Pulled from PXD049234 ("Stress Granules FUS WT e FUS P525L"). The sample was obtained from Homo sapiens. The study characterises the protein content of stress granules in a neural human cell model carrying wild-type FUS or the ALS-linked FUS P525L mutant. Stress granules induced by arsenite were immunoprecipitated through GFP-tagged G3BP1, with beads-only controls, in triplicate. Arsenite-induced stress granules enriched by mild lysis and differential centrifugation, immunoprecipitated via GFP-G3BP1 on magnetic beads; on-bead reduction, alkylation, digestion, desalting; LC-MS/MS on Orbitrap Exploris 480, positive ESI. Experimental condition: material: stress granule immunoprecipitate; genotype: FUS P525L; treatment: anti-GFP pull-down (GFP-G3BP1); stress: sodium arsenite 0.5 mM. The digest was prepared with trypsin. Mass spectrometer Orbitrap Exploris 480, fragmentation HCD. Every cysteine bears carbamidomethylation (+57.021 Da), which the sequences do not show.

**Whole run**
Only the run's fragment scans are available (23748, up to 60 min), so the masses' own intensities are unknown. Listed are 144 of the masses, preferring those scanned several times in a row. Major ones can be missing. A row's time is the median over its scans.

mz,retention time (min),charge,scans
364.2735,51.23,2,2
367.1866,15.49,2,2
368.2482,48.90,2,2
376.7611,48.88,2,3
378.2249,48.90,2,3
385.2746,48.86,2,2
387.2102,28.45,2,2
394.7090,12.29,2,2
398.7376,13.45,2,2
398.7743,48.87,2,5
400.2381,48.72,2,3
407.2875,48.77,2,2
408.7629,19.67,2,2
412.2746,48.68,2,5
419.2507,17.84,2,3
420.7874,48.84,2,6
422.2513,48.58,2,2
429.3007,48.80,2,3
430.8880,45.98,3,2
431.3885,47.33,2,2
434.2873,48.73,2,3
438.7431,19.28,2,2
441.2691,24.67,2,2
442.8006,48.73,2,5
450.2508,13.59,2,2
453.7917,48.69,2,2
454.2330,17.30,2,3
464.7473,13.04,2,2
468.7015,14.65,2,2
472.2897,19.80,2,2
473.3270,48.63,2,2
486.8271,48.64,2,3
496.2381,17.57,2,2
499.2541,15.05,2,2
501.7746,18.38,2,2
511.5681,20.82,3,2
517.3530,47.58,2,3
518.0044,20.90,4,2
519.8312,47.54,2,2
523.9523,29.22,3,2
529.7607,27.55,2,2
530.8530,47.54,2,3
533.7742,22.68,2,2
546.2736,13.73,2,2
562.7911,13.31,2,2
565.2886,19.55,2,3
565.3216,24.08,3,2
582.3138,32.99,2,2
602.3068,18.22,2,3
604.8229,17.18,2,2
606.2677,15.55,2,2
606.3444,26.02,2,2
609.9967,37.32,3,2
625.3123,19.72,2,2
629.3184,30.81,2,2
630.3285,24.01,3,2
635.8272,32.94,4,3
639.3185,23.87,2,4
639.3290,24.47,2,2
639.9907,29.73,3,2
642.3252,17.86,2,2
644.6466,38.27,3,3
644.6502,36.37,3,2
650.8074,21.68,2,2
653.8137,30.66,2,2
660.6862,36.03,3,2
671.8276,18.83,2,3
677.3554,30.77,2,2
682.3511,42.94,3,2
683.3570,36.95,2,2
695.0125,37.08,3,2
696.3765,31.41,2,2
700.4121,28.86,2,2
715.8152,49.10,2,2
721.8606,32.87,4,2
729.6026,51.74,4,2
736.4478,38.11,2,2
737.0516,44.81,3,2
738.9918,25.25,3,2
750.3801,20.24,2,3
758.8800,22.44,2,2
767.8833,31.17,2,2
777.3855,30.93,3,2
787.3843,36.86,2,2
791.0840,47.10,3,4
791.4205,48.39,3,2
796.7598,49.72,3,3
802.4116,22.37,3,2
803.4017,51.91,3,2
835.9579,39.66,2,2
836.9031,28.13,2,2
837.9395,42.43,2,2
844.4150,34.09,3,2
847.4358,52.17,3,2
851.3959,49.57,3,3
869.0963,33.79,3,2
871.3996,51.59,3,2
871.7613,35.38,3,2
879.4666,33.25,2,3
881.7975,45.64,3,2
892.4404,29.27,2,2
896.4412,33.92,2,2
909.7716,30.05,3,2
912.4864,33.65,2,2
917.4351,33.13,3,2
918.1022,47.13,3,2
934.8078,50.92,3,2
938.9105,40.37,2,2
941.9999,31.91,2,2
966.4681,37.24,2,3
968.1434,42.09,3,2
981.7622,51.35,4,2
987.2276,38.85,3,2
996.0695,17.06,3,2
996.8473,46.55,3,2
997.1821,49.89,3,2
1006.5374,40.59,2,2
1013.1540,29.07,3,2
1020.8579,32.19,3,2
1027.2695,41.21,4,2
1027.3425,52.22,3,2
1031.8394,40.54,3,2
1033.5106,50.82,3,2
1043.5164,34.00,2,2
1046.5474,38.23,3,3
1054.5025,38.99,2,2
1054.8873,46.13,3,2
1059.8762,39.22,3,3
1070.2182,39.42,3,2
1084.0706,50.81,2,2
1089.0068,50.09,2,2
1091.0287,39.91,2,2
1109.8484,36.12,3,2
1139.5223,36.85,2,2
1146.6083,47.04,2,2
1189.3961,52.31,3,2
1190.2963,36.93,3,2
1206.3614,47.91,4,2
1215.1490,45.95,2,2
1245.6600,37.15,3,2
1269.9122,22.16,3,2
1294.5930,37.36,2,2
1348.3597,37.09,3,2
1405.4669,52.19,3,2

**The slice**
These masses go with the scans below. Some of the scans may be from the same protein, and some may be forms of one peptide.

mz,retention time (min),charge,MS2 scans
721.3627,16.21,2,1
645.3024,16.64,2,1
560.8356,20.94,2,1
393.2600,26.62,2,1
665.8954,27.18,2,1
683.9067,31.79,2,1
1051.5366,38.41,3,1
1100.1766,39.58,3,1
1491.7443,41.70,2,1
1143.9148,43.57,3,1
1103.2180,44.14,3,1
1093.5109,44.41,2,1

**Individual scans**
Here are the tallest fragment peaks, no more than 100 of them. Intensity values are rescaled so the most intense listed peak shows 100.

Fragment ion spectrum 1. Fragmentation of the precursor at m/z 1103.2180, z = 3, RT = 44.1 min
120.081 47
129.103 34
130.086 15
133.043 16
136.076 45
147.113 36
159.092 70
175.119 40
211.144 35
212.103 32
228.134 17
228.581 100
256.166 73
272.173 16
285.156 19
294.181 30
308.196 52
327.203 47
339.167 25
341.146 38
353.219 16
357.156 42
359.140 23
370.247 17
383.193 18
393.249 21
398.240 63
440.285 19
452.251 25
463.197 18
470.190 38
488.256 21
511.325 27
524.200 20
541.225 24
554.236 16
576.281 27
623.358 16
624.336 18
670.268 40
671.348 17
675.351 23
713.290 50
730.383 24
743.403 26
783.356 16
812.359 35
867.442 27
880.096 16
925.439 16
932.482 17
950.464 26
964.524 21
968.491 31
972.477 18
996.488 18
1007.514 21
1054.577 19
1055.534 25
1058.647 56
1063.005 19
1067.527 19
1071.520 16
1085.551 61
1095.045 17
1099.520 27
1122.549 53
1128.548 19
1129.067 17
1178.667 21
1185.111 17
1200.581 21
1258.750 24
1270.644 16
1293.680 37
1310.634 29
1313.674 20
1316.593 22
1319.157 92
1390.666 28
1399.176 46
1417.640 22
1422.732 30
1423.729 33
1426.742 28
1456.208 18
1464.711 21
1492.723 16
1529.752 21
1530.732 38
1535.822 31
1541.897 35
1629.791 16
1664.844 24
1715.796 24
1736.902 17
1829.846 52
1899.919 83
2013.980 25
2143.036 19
Hits:
#1 AALAALCPGDLIQAINGESTELMTHLEAQNR (prob. 0.99)
Protein: PDZ and LIM domain protein 4 (PDLIM4, P50479)
Annotated peaks:
133.04: imm C(cam)
175.12: y1
256.17: b3
285.16: internal-ING
327.20: b4
370.25: a5
383.19: internal-PGDL
398.24: b5
488.26: y4
511.33: b6
624.34: internal-PGDLIQ
671.35: b7
730.38: y6
867.44: y7
950.46: y8-H2O
968.49: y8
1063.01: y19-NH3 2+
1071.52: y19 2+
1099.52: y9
1270.64: y23 2+
1310.63: y24-NH3 2+
1319.16: y24 2+
1390.67: y25-NH3 2+
1399.18: y25 2+
1529.75: y13
1715.80: y15
1829.85: y16
2013.98: y18

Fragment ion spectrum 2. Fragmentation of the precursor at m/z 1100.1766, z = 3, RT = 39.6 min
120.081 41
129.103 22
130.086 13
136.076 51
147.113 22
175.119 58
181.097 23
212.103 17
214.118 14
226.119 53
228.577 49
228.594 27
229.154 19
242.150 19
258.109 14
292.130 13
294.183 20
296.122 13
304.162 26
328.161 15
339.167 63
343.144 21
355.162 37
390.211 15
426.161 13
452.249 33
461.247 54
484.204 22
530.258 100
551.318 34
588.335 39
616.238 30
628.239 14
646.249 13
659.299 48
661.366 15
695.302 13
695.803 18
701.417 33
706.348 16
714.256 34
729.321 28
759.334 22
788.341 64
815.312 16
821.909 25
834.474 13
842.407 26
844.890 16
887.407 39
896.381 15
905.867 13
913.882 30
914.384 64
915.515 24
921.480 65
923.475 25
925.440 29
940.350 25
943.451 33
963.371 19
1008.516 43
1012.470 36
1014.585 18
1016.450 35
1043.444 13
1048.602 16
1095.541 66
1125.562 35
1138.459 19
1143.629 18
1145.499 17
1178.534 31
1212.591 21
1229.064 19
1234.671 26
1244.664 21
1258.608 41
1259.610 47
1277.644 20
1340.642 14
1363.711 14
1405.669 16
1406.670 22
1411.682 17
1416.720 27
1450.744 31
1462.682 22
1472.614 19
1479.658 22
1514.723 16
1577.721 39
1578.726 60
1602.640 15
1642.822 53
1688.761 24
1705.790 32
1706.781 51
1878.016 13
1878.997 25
Hits:
#1 ASDPNMLLTPQEEDDPEGDTEVDVIAEQLK (prob. 0.90)
Protein: DmX-like protein 2 (DMXL2, Q8TDJ6)
Annotated peaks:
129.10: y1-H2O
130.09: y1-NH3
147.11: y1
588.34: y5
616.24: b6
701.42: y6
729.32: b7
821.91: y15 2+
842.41: b8
915.52: y8
925.44: b9-H2O
943.45: b9
1014.59: y9
1143.63: y10
1178.53: y21 2+
1229.06: y22 2+
1244.66: y11
1416.72: y13
1642.82: y15

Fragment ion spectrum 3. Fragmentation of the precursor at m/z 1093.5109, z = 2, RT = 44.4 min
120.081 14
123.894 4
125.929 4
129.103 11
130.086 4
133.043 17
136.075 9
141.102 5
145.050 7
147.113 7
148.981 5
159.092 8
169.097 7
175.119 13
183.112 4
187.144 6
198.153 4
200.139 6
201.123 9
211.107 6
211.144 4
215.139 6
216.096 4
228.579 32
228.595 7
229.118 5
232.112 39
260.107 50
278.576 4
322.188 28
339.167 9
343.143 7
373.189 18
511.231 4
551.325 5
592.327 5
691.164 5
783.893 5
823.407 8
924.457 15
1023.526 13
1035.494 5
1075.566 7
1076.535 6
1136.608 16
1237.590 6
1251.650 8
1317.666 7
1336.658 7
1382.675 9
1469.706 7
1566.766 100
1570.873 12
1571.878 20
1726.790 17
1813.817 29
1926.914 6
Hits:
#1 CVLSCPSMDLVTCLLDFR (prob. 0.99)
Protein: E3 ubiquitin-protein ligase HERC2 (HERC2, O95714)
Annotated peaks:
120.08: imm F
133.04: a1
175.12: y1
183.11: internal-LS-H2O
201.12: internal-LS
229.12: internal-DL
232.11: a2
260.11: b2
322.19: y2
373.19: b3
783.89: y13 2+
823.41: y6
924.46: y7
1023.53: y8
1136.61: y9
1251.65: y10
1382.68: y11
1469.71: y12
1566.77: y13
1726.79: y14
1813.82: y15
1926.91: y16

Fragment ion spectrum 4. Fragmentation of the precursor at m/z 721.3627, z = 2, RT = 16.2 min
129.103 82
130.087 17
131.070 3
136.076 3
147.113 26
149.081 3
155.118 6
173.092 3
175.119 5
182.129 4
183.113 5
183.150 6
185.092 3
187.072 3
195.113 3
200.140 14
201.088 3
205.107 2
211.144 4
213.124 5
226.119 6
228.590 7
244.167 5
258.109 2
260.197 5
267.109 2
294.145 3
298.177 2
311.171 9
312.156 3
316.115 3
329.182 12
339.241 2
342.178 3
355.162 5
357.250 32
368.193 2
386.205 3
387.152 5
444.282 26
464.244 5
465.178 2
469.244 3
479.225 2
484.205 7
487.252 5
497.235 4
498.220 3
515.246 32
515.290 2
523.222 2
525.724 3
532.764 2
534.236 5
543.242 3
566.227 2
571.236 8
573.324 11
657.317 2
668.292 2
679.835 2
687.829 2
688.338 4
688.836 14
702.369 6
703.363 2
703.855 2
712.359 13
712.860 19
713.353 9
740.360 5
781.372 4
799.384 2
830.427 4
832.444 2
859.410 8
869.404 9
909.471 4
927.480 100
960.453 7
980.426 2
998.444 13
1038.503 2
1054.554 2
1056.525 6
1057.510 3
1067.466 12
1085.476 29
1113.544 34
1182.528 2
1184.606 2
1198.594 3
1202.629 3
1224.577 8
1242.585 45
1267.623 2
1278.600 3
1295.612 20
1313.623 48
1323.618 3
Hits:
#1 KAEGEPQEESPLK (prob. 0.99)
Protein: Bcl-2-associated transcription factor 1 (BCLAF1, Q9NYF8)
Annotated peaks:
129.10: y1-H2O
130.09: y1-NH3
147.11: y1
173.09: internal-AE-CO
182.13: b2-H2O
183.11: b2-NH3
183.15: internal-PL-CO
185.09: internal-SP
187.07: internal-EG
200.14: b2
201.09: internal-AE
211.14: internal-PL
226.12: internal-PQ
258.11: internal-QE
260.20: y2
298.18: internal-SPL
311.17: b3-H2O
312.16: b3-NH3
316.12: internal-EGE
329.18: b3
339.24: y3-H2O
355.16: internal-EPQ
357.25: y3
368.19: b4-H2O
386.21: b4
387.15: internal-QEE
444.28: y4
464.24: y8 2+
484.21: internal-EPQE
487.25: a5
497.24: b5-H2O
498.22: b5-NH3
515.25: b5
534.24: b10-H2O 2+
543.24: b10 2+
571.24: internal-PQEES
573.32: y5
657.32: y12 2+
668.29: internal-PQEESP
702.37: y6
712.36: prec-H2O 2+
712.86: prec-H2O 2+ isotope
740.36: b7
830.43: y7
869.40: b8
909.47: y8-H2O
927.48: y8
980.43: b9-H2O
998.44: b9
1038.50: y9-H2O
1056.53: y9
1067.47: b10-H2O
1085.48: b10
1113.54: y10
1182.53: b11
1224.58: y11-H2O
1242.59: y11
1267.62: a12
1295.61: b12
1313.62: y12

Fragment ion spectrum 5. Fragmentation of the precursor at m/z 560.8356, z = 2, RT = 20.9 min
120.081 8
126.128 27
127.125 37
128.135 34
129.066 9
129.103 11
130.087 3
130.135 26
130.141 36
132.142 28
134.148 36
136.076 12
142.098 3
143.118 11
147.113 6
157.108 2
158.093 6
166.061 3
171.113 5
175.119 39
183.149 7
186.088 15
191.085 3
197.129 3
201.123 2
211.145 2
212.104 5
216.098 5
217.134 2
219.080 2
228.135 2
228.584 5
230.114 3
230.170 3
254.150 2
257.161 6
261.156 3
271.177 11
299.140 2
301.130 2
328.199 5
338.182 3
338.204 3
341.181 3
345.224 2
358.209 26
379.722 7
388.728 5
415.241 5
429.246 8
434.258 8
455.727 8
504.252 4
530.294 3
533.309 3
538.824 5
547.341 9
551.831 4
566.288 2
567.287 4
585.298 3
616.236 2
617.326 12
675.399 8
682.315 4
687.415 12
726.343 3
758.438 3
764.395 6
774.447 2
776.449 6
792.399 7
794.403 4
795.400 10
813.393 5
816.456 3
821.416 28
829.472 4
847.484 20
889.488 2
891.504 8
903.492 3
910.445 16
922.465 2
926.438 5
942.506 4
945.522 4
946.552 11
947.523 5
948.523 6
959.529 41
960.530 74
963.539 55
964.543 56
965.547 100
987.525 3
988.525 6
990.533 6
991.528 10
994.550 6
Hits: none found
Some peaks fit a peptide that may have been co-isolated: GAGLGFSTAPNK (2+), giving b2 129.07, y1 147.11, b3 186.09, y2 261.16, y3 358.21, y4 429.25, y5 530.29, y6 617.33, y7 764.40, y8 821.42

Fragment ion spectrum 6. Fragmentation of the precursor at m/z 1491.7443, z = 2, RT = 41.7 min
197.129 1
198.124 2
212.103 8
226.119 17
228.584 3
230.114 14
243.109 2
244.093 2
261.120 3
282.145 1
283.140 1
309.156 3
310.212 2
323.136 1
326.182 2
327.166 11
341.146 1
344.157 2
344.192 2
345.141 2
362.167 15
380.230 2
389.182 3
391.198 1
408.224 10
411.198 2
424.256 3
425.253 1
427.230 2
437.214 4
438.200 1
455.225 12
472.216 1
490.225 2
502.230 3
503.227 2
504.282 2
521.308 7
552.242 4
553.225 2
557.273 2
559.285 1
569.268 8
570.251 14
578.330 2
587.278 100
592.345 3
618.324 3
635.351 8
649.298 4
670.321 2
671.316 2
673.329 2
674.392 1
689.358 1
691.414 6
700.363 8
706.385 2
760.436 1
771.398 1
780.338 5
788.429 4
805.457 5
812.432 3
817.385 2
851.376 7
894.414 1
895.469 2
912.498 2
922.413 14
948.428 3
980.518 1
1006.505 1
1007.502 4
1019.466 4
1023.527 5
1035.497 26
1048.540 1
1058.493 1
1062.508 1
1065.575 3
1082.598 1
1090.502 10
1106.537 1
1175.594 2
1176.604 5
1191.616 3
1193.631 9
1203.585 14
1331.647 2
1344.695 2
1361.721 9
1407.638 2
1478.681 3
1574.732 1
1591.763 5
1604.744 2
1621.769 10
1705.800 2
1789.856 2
Hits:
#1 AVPNPVINPYQPAPPSGYFMAAIPQTQN (prob. 0.90)
Protein: Polyadenylate-binding protein 1 (PABPC1, P11940)
Annotated peaks:
197.13: internal-VP
198.12: internal-QP-CO
212.10: internal-PN
226.12: internal-QP
230.11: internal-QT
243.11: y2-H2O
244.09: y2-NH3
261.12: y2
282.15: internal-PPS
309.16: internal-PNP
310.21: internal-PVI
327.17: internal-PQT
344.16: y3-H2O
345.14: y3-NH3
362.17: y3
389.18: internal-PYQ
408.22: internal-VPNP
424.26: internal-NPVI
455.23: internal-PQTQ
472.22: y4-H2O
490.23: y4
502.23: internal-PPSGY
503.23: internal-NPYQ
521.31: internal-PNPVI
552.24: internal-PSGYF
557.27: internal-PYQPA
569.27: y5-H2O
570.25: y5-NH3
578.33: b6
587.28: y5
635.35: internal-PNPVIN
649.30: internal-PPSGYF
674.39: b7-NH3
691.41: b7
700.36: y6
771.40: y7
788.43: b8-NH3
805.46: b8
1048.54: b10-NH3
1065.58: b10
1176.60: b11-NH3
1193.63: b11
1344.70: b13-NH3
1361.72: b13
1604.74: y15-NH3
1621.77: y15
1789.86: y17

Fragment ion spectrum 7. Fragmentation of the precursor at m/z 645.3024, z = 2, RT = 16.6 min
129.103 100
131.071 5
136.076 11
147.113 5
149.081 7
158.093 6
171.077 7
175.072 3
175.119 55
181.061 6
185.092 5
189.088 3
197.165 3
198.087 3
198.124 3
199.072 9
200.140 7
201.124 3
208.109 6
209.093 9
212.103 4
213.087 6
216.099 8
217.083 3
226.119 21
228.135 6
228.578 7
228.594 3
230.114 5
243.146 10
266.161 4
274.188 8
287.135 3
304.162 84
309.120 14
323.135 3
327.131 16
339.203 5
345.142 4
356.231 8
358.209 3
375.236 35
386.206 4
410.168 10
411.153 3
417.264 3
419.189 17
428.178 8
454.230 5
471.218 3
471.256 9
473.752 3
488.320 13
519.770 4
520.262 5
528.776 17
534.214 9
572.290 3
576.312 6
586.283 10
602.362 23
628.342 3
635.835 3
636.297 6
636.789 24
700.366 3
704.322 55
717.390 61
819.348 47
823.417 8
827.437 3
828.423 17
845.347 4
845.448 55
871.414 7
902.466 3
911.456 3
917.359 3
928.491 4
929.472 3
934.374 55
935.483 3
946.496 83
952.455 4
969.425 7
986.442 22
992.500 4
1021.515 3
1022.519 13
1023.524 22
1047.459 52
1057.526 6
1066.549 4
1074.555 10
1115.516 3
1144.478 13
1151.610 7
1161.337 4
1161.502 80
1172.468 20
Hits:
#1 KNLDDGIDDER (prob. 0.99)
Protein: Polyadenylate-binding protein 1 (PABPC1, P11940) (or a close relative)
Annotated peaks:
158.09: y1-NH3
175.12: y1
200.14: internal-NL-CO
226.12: b2-NH3
228.14: internal-NL
243.15: b2
287.14: y2-NH3
304.16: y2
339.20: b3-NH3
356.23: b3
419.19: y3
454.23: b4-NH3
471.26: b4
534.21: y4
586.28: b5
636.30: prec-H2O 2+
636.79: prec-NH3 2+
704.32: y6
819.35: y7
871.41: b8
934.37: y8
969.43: b9-NH3
986.44: b9
1047.46: y9
1144.48: y10-NH3
1161.50: y10

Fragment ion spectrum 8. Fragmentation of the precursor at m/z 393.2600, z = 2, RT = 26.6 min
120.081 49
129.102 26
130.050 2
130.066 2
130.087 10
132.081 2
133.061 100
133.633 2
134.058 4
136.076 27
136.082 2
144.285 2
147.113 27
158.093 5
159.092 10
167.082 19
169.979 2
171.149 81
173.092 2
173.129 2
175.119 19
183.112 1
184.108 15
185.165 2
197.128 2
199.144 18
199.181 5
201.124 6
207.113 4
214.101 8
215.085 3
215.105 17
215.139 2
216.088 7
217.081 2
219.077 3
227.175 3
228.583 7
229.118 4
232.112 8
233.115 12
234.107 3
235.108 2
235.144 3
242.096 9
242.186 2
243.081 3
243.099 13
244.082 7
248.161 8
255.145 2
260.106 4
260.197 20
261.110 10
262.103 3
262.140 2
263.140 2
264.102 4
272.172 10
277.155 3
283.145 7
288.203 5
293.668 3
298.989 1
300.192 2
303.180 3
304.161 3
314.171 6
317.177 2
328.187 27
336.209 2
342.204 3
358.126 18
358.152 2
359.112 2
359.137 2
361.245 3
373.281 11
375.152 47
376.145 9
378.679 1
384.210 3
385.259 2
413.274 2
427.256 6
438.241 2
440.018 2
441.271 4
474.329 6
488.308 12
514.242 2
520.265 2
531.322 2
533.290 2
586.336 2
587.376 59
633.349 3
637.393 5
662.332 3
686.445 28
Hits:
#1 VVVDLLK (prob. 0.99)
Protein: E3 ubiquitin-protein ligase HERC2 (HERC2, O95714)
Annotated peaks:
129.10: y1-H2O
130.09: y1-NH3
147.11: y1
171.15: a2
199.14: b2
242.19: y2-H2O
260.20: y2
314.17: internal-VVD
328.19: internal-VDL
342.20: internal-DLL
373.28: y3
427.26: internal-VVDL
441.27: internal-VDLL
488.31: y4
587.38: y5
686.45: y6

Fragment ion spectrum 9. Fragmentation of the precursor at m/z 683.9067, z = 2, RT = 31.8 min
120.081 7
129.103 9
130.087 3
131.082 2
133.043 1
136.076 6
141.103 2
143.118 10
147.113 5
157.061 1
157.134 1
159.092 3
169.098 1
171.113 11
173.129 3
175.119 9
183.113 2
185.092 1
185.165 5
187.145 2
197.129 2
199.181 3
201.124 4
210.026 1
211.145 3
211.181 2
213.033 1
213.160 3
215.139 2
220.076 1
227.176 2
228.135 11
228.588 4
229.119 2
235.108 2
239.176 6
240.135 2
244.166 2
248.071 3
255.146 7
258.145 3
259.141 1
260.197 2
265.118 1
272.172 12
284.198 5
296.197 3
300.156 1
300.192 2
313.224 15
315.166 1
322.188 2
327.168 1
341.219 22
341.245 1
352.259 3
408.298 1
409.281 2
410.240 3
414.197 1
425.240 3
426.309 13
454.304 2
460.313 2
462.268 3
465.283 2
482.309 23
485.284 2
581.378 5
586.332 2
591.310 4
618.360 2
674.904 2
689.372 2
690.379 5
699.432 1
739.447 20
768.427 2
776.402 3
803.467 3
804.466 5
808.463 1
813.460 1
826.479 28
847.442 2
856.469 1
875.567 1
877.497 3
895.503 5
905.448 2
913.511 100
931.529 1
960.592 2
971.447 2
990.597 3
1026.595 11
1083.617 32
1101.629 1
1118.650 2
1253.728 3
Hits:
#1 LGLGISSGTVPIPR (prob. 0.99)
Protein: E3 ubiquitin-protein ligase HERC2 (HERC2, O95714)
Annotated peaks:
143.12: a2
171.11: b2
173.13: internal-IS-CO
175.12: y1
183.11: internal-IS-H2O
197.13: internal-VP
201.12: internal-IS
211.15: internal-PI
228.14: internal-GLG
240.14: internal-GIS-H2O
255.15: y2-NH3
258.15: internal-GIS
272.17: y2
284.20: b3
313.22: a4
341.22: b4
426.31: a5
454.30: b5
465.28: y4-NH3
482.31: y4
581.38: y5
618.36: y13-H2O 2+
674.90: prec-H2O 2+
739.45: y7
768.43: b9-H2O
808.46: y8-H2O
826.48: y8
895.50: y9-H2O
913.51: y9
1026.60: y10
1083.62: y11
1253.73: y13

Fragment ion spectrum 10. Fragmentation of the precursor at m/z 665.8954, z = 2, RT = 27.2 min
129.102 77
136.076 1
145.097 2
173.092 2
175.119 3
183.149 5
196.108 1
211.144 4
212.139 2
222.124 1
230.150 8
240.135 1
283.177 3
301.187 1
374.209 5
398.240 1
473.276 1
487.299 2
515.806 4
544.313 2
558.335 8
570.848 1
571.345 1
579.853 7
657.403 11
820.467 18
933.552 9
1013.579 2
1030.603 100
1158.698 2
Hits:
#1 ATKPLYVALAQR (prob. 0.99)
Protein: Polyadenylate-binding protein 1 (PABPC1, P11940) (or a close relative)
Annotated peaks:
136.08: imm Y
145.10: a2
173.09: b2
175.12: y1
183.15: internal-PL-CO
211.14: internal-PL
212.14: internal-TK-H2O
230.15: internal-TK
283.18: b3-H2O
301.19: b3
374.21: internal-PLY
398.24: b4
473.28: internal-PLYV
487.30: y4
515.81: y9 2+
544.31: internal-PLYVA
558.34: y5
571.35: y10-NH3 2+
579.85: y10 2+
657.40: y6
820.47: y7
933.55: y8
1013.58: y9-NH3
1030.60: y9
1158.70: y10

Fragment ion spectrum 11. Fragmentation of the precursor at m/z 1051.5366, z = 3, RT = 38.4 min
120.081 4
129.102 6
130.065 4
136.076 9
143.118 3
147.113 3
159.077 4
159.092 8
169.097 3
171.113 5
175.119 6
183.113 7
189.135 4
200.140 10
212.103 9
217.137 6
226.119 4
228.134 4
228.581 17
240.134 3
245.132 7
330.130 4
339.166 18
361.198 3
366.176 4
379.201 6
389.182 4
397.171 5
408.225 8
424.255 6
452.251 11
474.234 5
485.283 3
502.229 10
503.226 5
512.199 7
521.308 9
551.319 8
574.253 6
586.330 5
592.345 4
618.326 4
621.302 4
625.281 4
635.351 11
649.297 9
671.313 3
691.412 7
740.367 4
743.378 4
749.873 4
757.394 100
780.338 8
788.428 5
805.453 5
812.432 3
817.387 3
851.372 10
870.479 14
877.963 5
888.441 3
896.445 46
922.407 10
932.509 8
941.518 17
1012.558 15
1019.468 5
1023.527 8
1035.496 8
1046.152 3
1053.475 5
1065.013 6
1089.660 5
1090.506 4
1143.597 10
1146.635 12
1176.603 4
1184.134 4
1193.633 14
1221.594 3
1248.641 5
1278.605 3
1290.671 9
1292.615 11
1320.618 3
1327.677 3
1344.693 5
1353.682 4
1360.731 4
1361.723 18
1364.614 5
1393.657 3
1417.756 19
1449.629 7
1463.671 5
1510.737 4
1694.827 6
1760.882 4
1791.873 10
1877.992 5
Compared with scan 6, this peptide measures about 170.11 Da heavier. Shared peaks include that scan's b7, b8, b11 and b13. Moved by the same mass: that scan's y5 to 757.39 (y6 here), y6 to 870.48 (y7 here), y7 to 941.52 (y8 here), y15 to 1791.87 (y16 here).
Hits:
#1 AVPNPVINPYQPAPPSGYFMAAIPQTQNR[Methyl] (prob. 0.80)
Protein: Polyadenylate-binding protein 1 (PABPC1, P11940), if the peptide is right
Annotated peaks:
120.08: imm F
136.08: imm Y
143.12: a2
169.10: internal-PA
171.11: b2
189.14: y1
200.14: internal-IN-CO
212.10: internal-PN
226.12: internal-QP
228.13: internal-IN
339.17: internal-PPSG
379.20: y6 2+
389.18: internal-PYQ
408.23: internal-VPNP
424.26: internal-NPVI
502.23: internal-PPSGY
503.23: internal-NPYQ
521.31: internal-PNPVI
635.35: internal-PNPVIN
649.30: internal-PPSGYF
691.41: b7
740.37: y6-NH3
757.39: y6
788.43: b8-NH3
805.45: b8
870.48: y7
896.45: y16 2+
941.52: y8
1012.56: y9
1143.60: y10
1176.60: b11-NH3
1193.63: b11
1290.67: b12
1344.69: b13-NH3
1361.72: b13
1510.74: y13
1694.83: y15
1791.87: y16

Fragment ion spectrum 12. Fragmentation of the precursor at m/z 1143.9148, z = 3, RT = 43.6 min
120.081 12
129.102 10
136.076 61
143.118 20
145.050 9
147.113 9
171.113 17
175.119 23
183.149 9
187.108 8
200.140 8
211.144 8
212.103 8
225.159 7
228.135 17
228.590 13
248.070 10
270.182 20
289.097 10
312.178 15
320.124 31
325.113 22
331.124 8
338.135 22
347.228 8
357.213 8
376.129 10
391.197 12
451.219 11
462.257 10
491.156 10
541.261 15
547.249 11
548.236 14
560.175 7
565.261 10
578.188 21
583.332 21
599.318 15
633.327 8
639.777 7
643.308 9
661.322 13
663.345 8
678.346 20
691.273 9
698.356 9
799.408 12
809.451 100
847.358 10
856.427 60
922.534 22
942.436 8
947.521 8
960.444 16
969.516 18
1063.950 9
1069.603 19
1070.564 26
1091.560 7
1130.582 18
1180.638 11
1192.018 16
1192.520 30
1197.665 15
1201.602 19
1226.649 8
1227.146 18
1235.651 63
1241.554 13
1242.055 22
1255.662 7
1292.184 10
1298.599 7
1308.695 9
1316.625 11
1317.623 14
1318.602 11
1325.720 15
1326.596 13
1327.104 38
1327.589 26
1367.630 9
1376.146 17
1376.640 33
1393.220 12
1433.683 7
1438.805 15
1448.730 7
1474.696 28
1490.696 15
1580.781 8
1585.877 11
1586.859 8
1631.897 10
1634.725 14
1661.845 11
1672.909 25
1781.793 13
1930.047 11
Hits:
#1 GLVSCQSDIPISQDGSLSFLQQFLPLHDSLK (prob. 0.99)
Protein: Centrosomal protein of 295 kDa (CEP295, Q9C0D2)
Annotated peaks:
120.08: imm F
129.10: y1-H2O
143.12: a2
147.11: y1
171.11: b2
270.18: b3
331.12: internal-QSD
347.23: y3
357.21: b4
376.13: internal-SCQ
462.26: y4
491.16: internal-CQSD
541.26: internal-PISQD
599.32: y5
663.35: internal-PLHDSL
809.45: y7
847.36: b8
922.53: y8
942.44: b9-H2O
960.44: b9
1069.60: y9
1130.58: y20 2+
1180.64: y10-NH3
1197.67: y10
1226.65: y22-H2O 2+
1227.15: y22-NH3 2+
1235.65: y22 2+
1292.18: y23 2+
1308.70: y11-NH3
1325.72: y11
1393.22: y25 2+
1438.81: y12
1448.73: y26-NH3 2+
1580.78: y28 2+
1585.88: y13
1672.91: y14
1930.05: y17
Likely interfering peptide: SSYLNIVGLVGSIDNDFCGTDMTIGTDSALHR (3+), giving y1 175.12, y2 312.18, b3 338.14, b4 451.22, b5 565.26, y5 583.33, b6 678.35, y6 698.36, y7 799.41, y8 856.43, b9 947.52, y9 969.52, y10 1070.56, y11 1201.60, y12 1316.63, y14 1474.70, y15 1634.73, y16 1781.79

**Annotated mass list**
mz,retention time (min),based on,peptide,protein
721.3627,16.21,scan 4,KAEGEPQEESPLK,BCLAF1
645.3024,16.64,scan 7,KNLDDGIDDER,PABPC1 (or a close relative)
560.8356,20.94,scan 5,no label,-
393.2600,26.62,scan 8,VVVDLLK,HERC2
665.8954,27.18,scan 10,ATKPLYVALAQR,PABPC1 (or a close relative)
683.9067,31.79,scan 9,LGLGISSGTVPIPR,HERC2
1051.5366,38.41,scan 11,AVPNPVINPYQPAPPSGYFMAAIPQTQNR[Methyl] (uncertain),"PABPC1, if the peptide is right"
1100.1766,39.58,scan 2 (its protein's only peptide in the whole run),ASDPNMLLTPQEEDDPEGDTEVDVIAEQLK,DMXL2 (rests on one peptide)
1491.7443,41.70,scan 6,AVPNPVINPYQPAPPSGYFMAAIPQTQN,PABPC1
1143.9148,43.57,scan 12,GLVSCQSDIPISQDGSLSFLQQFLPLHDSLK,CEP295
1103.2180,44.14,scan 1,AALAALCPGDLIQAINGESTELMTHLEAQNR,PDLIM4
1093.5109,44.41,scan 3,CVLSCPSMDLVTCLLDFR,HERC2

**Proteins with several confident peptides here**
- Scans 3, 8 and 9: 3 peptides of E3 ubiquitin-protein ligase HERC2 (HERC2, O95714). These scans cover residues 3024-3037, 3548-3554 and 3723-3740 of its 4834 residues.
- Scans 6, 7 and 10: 3 peptides of Polyadenylate-binding protein 1 (PABPC1, P11940). These scans cover residues 299-309, 359-370 and 391-418 of its 636 residues. 2 of the peptides could also come from a close relative. Scan 11 may belong here too.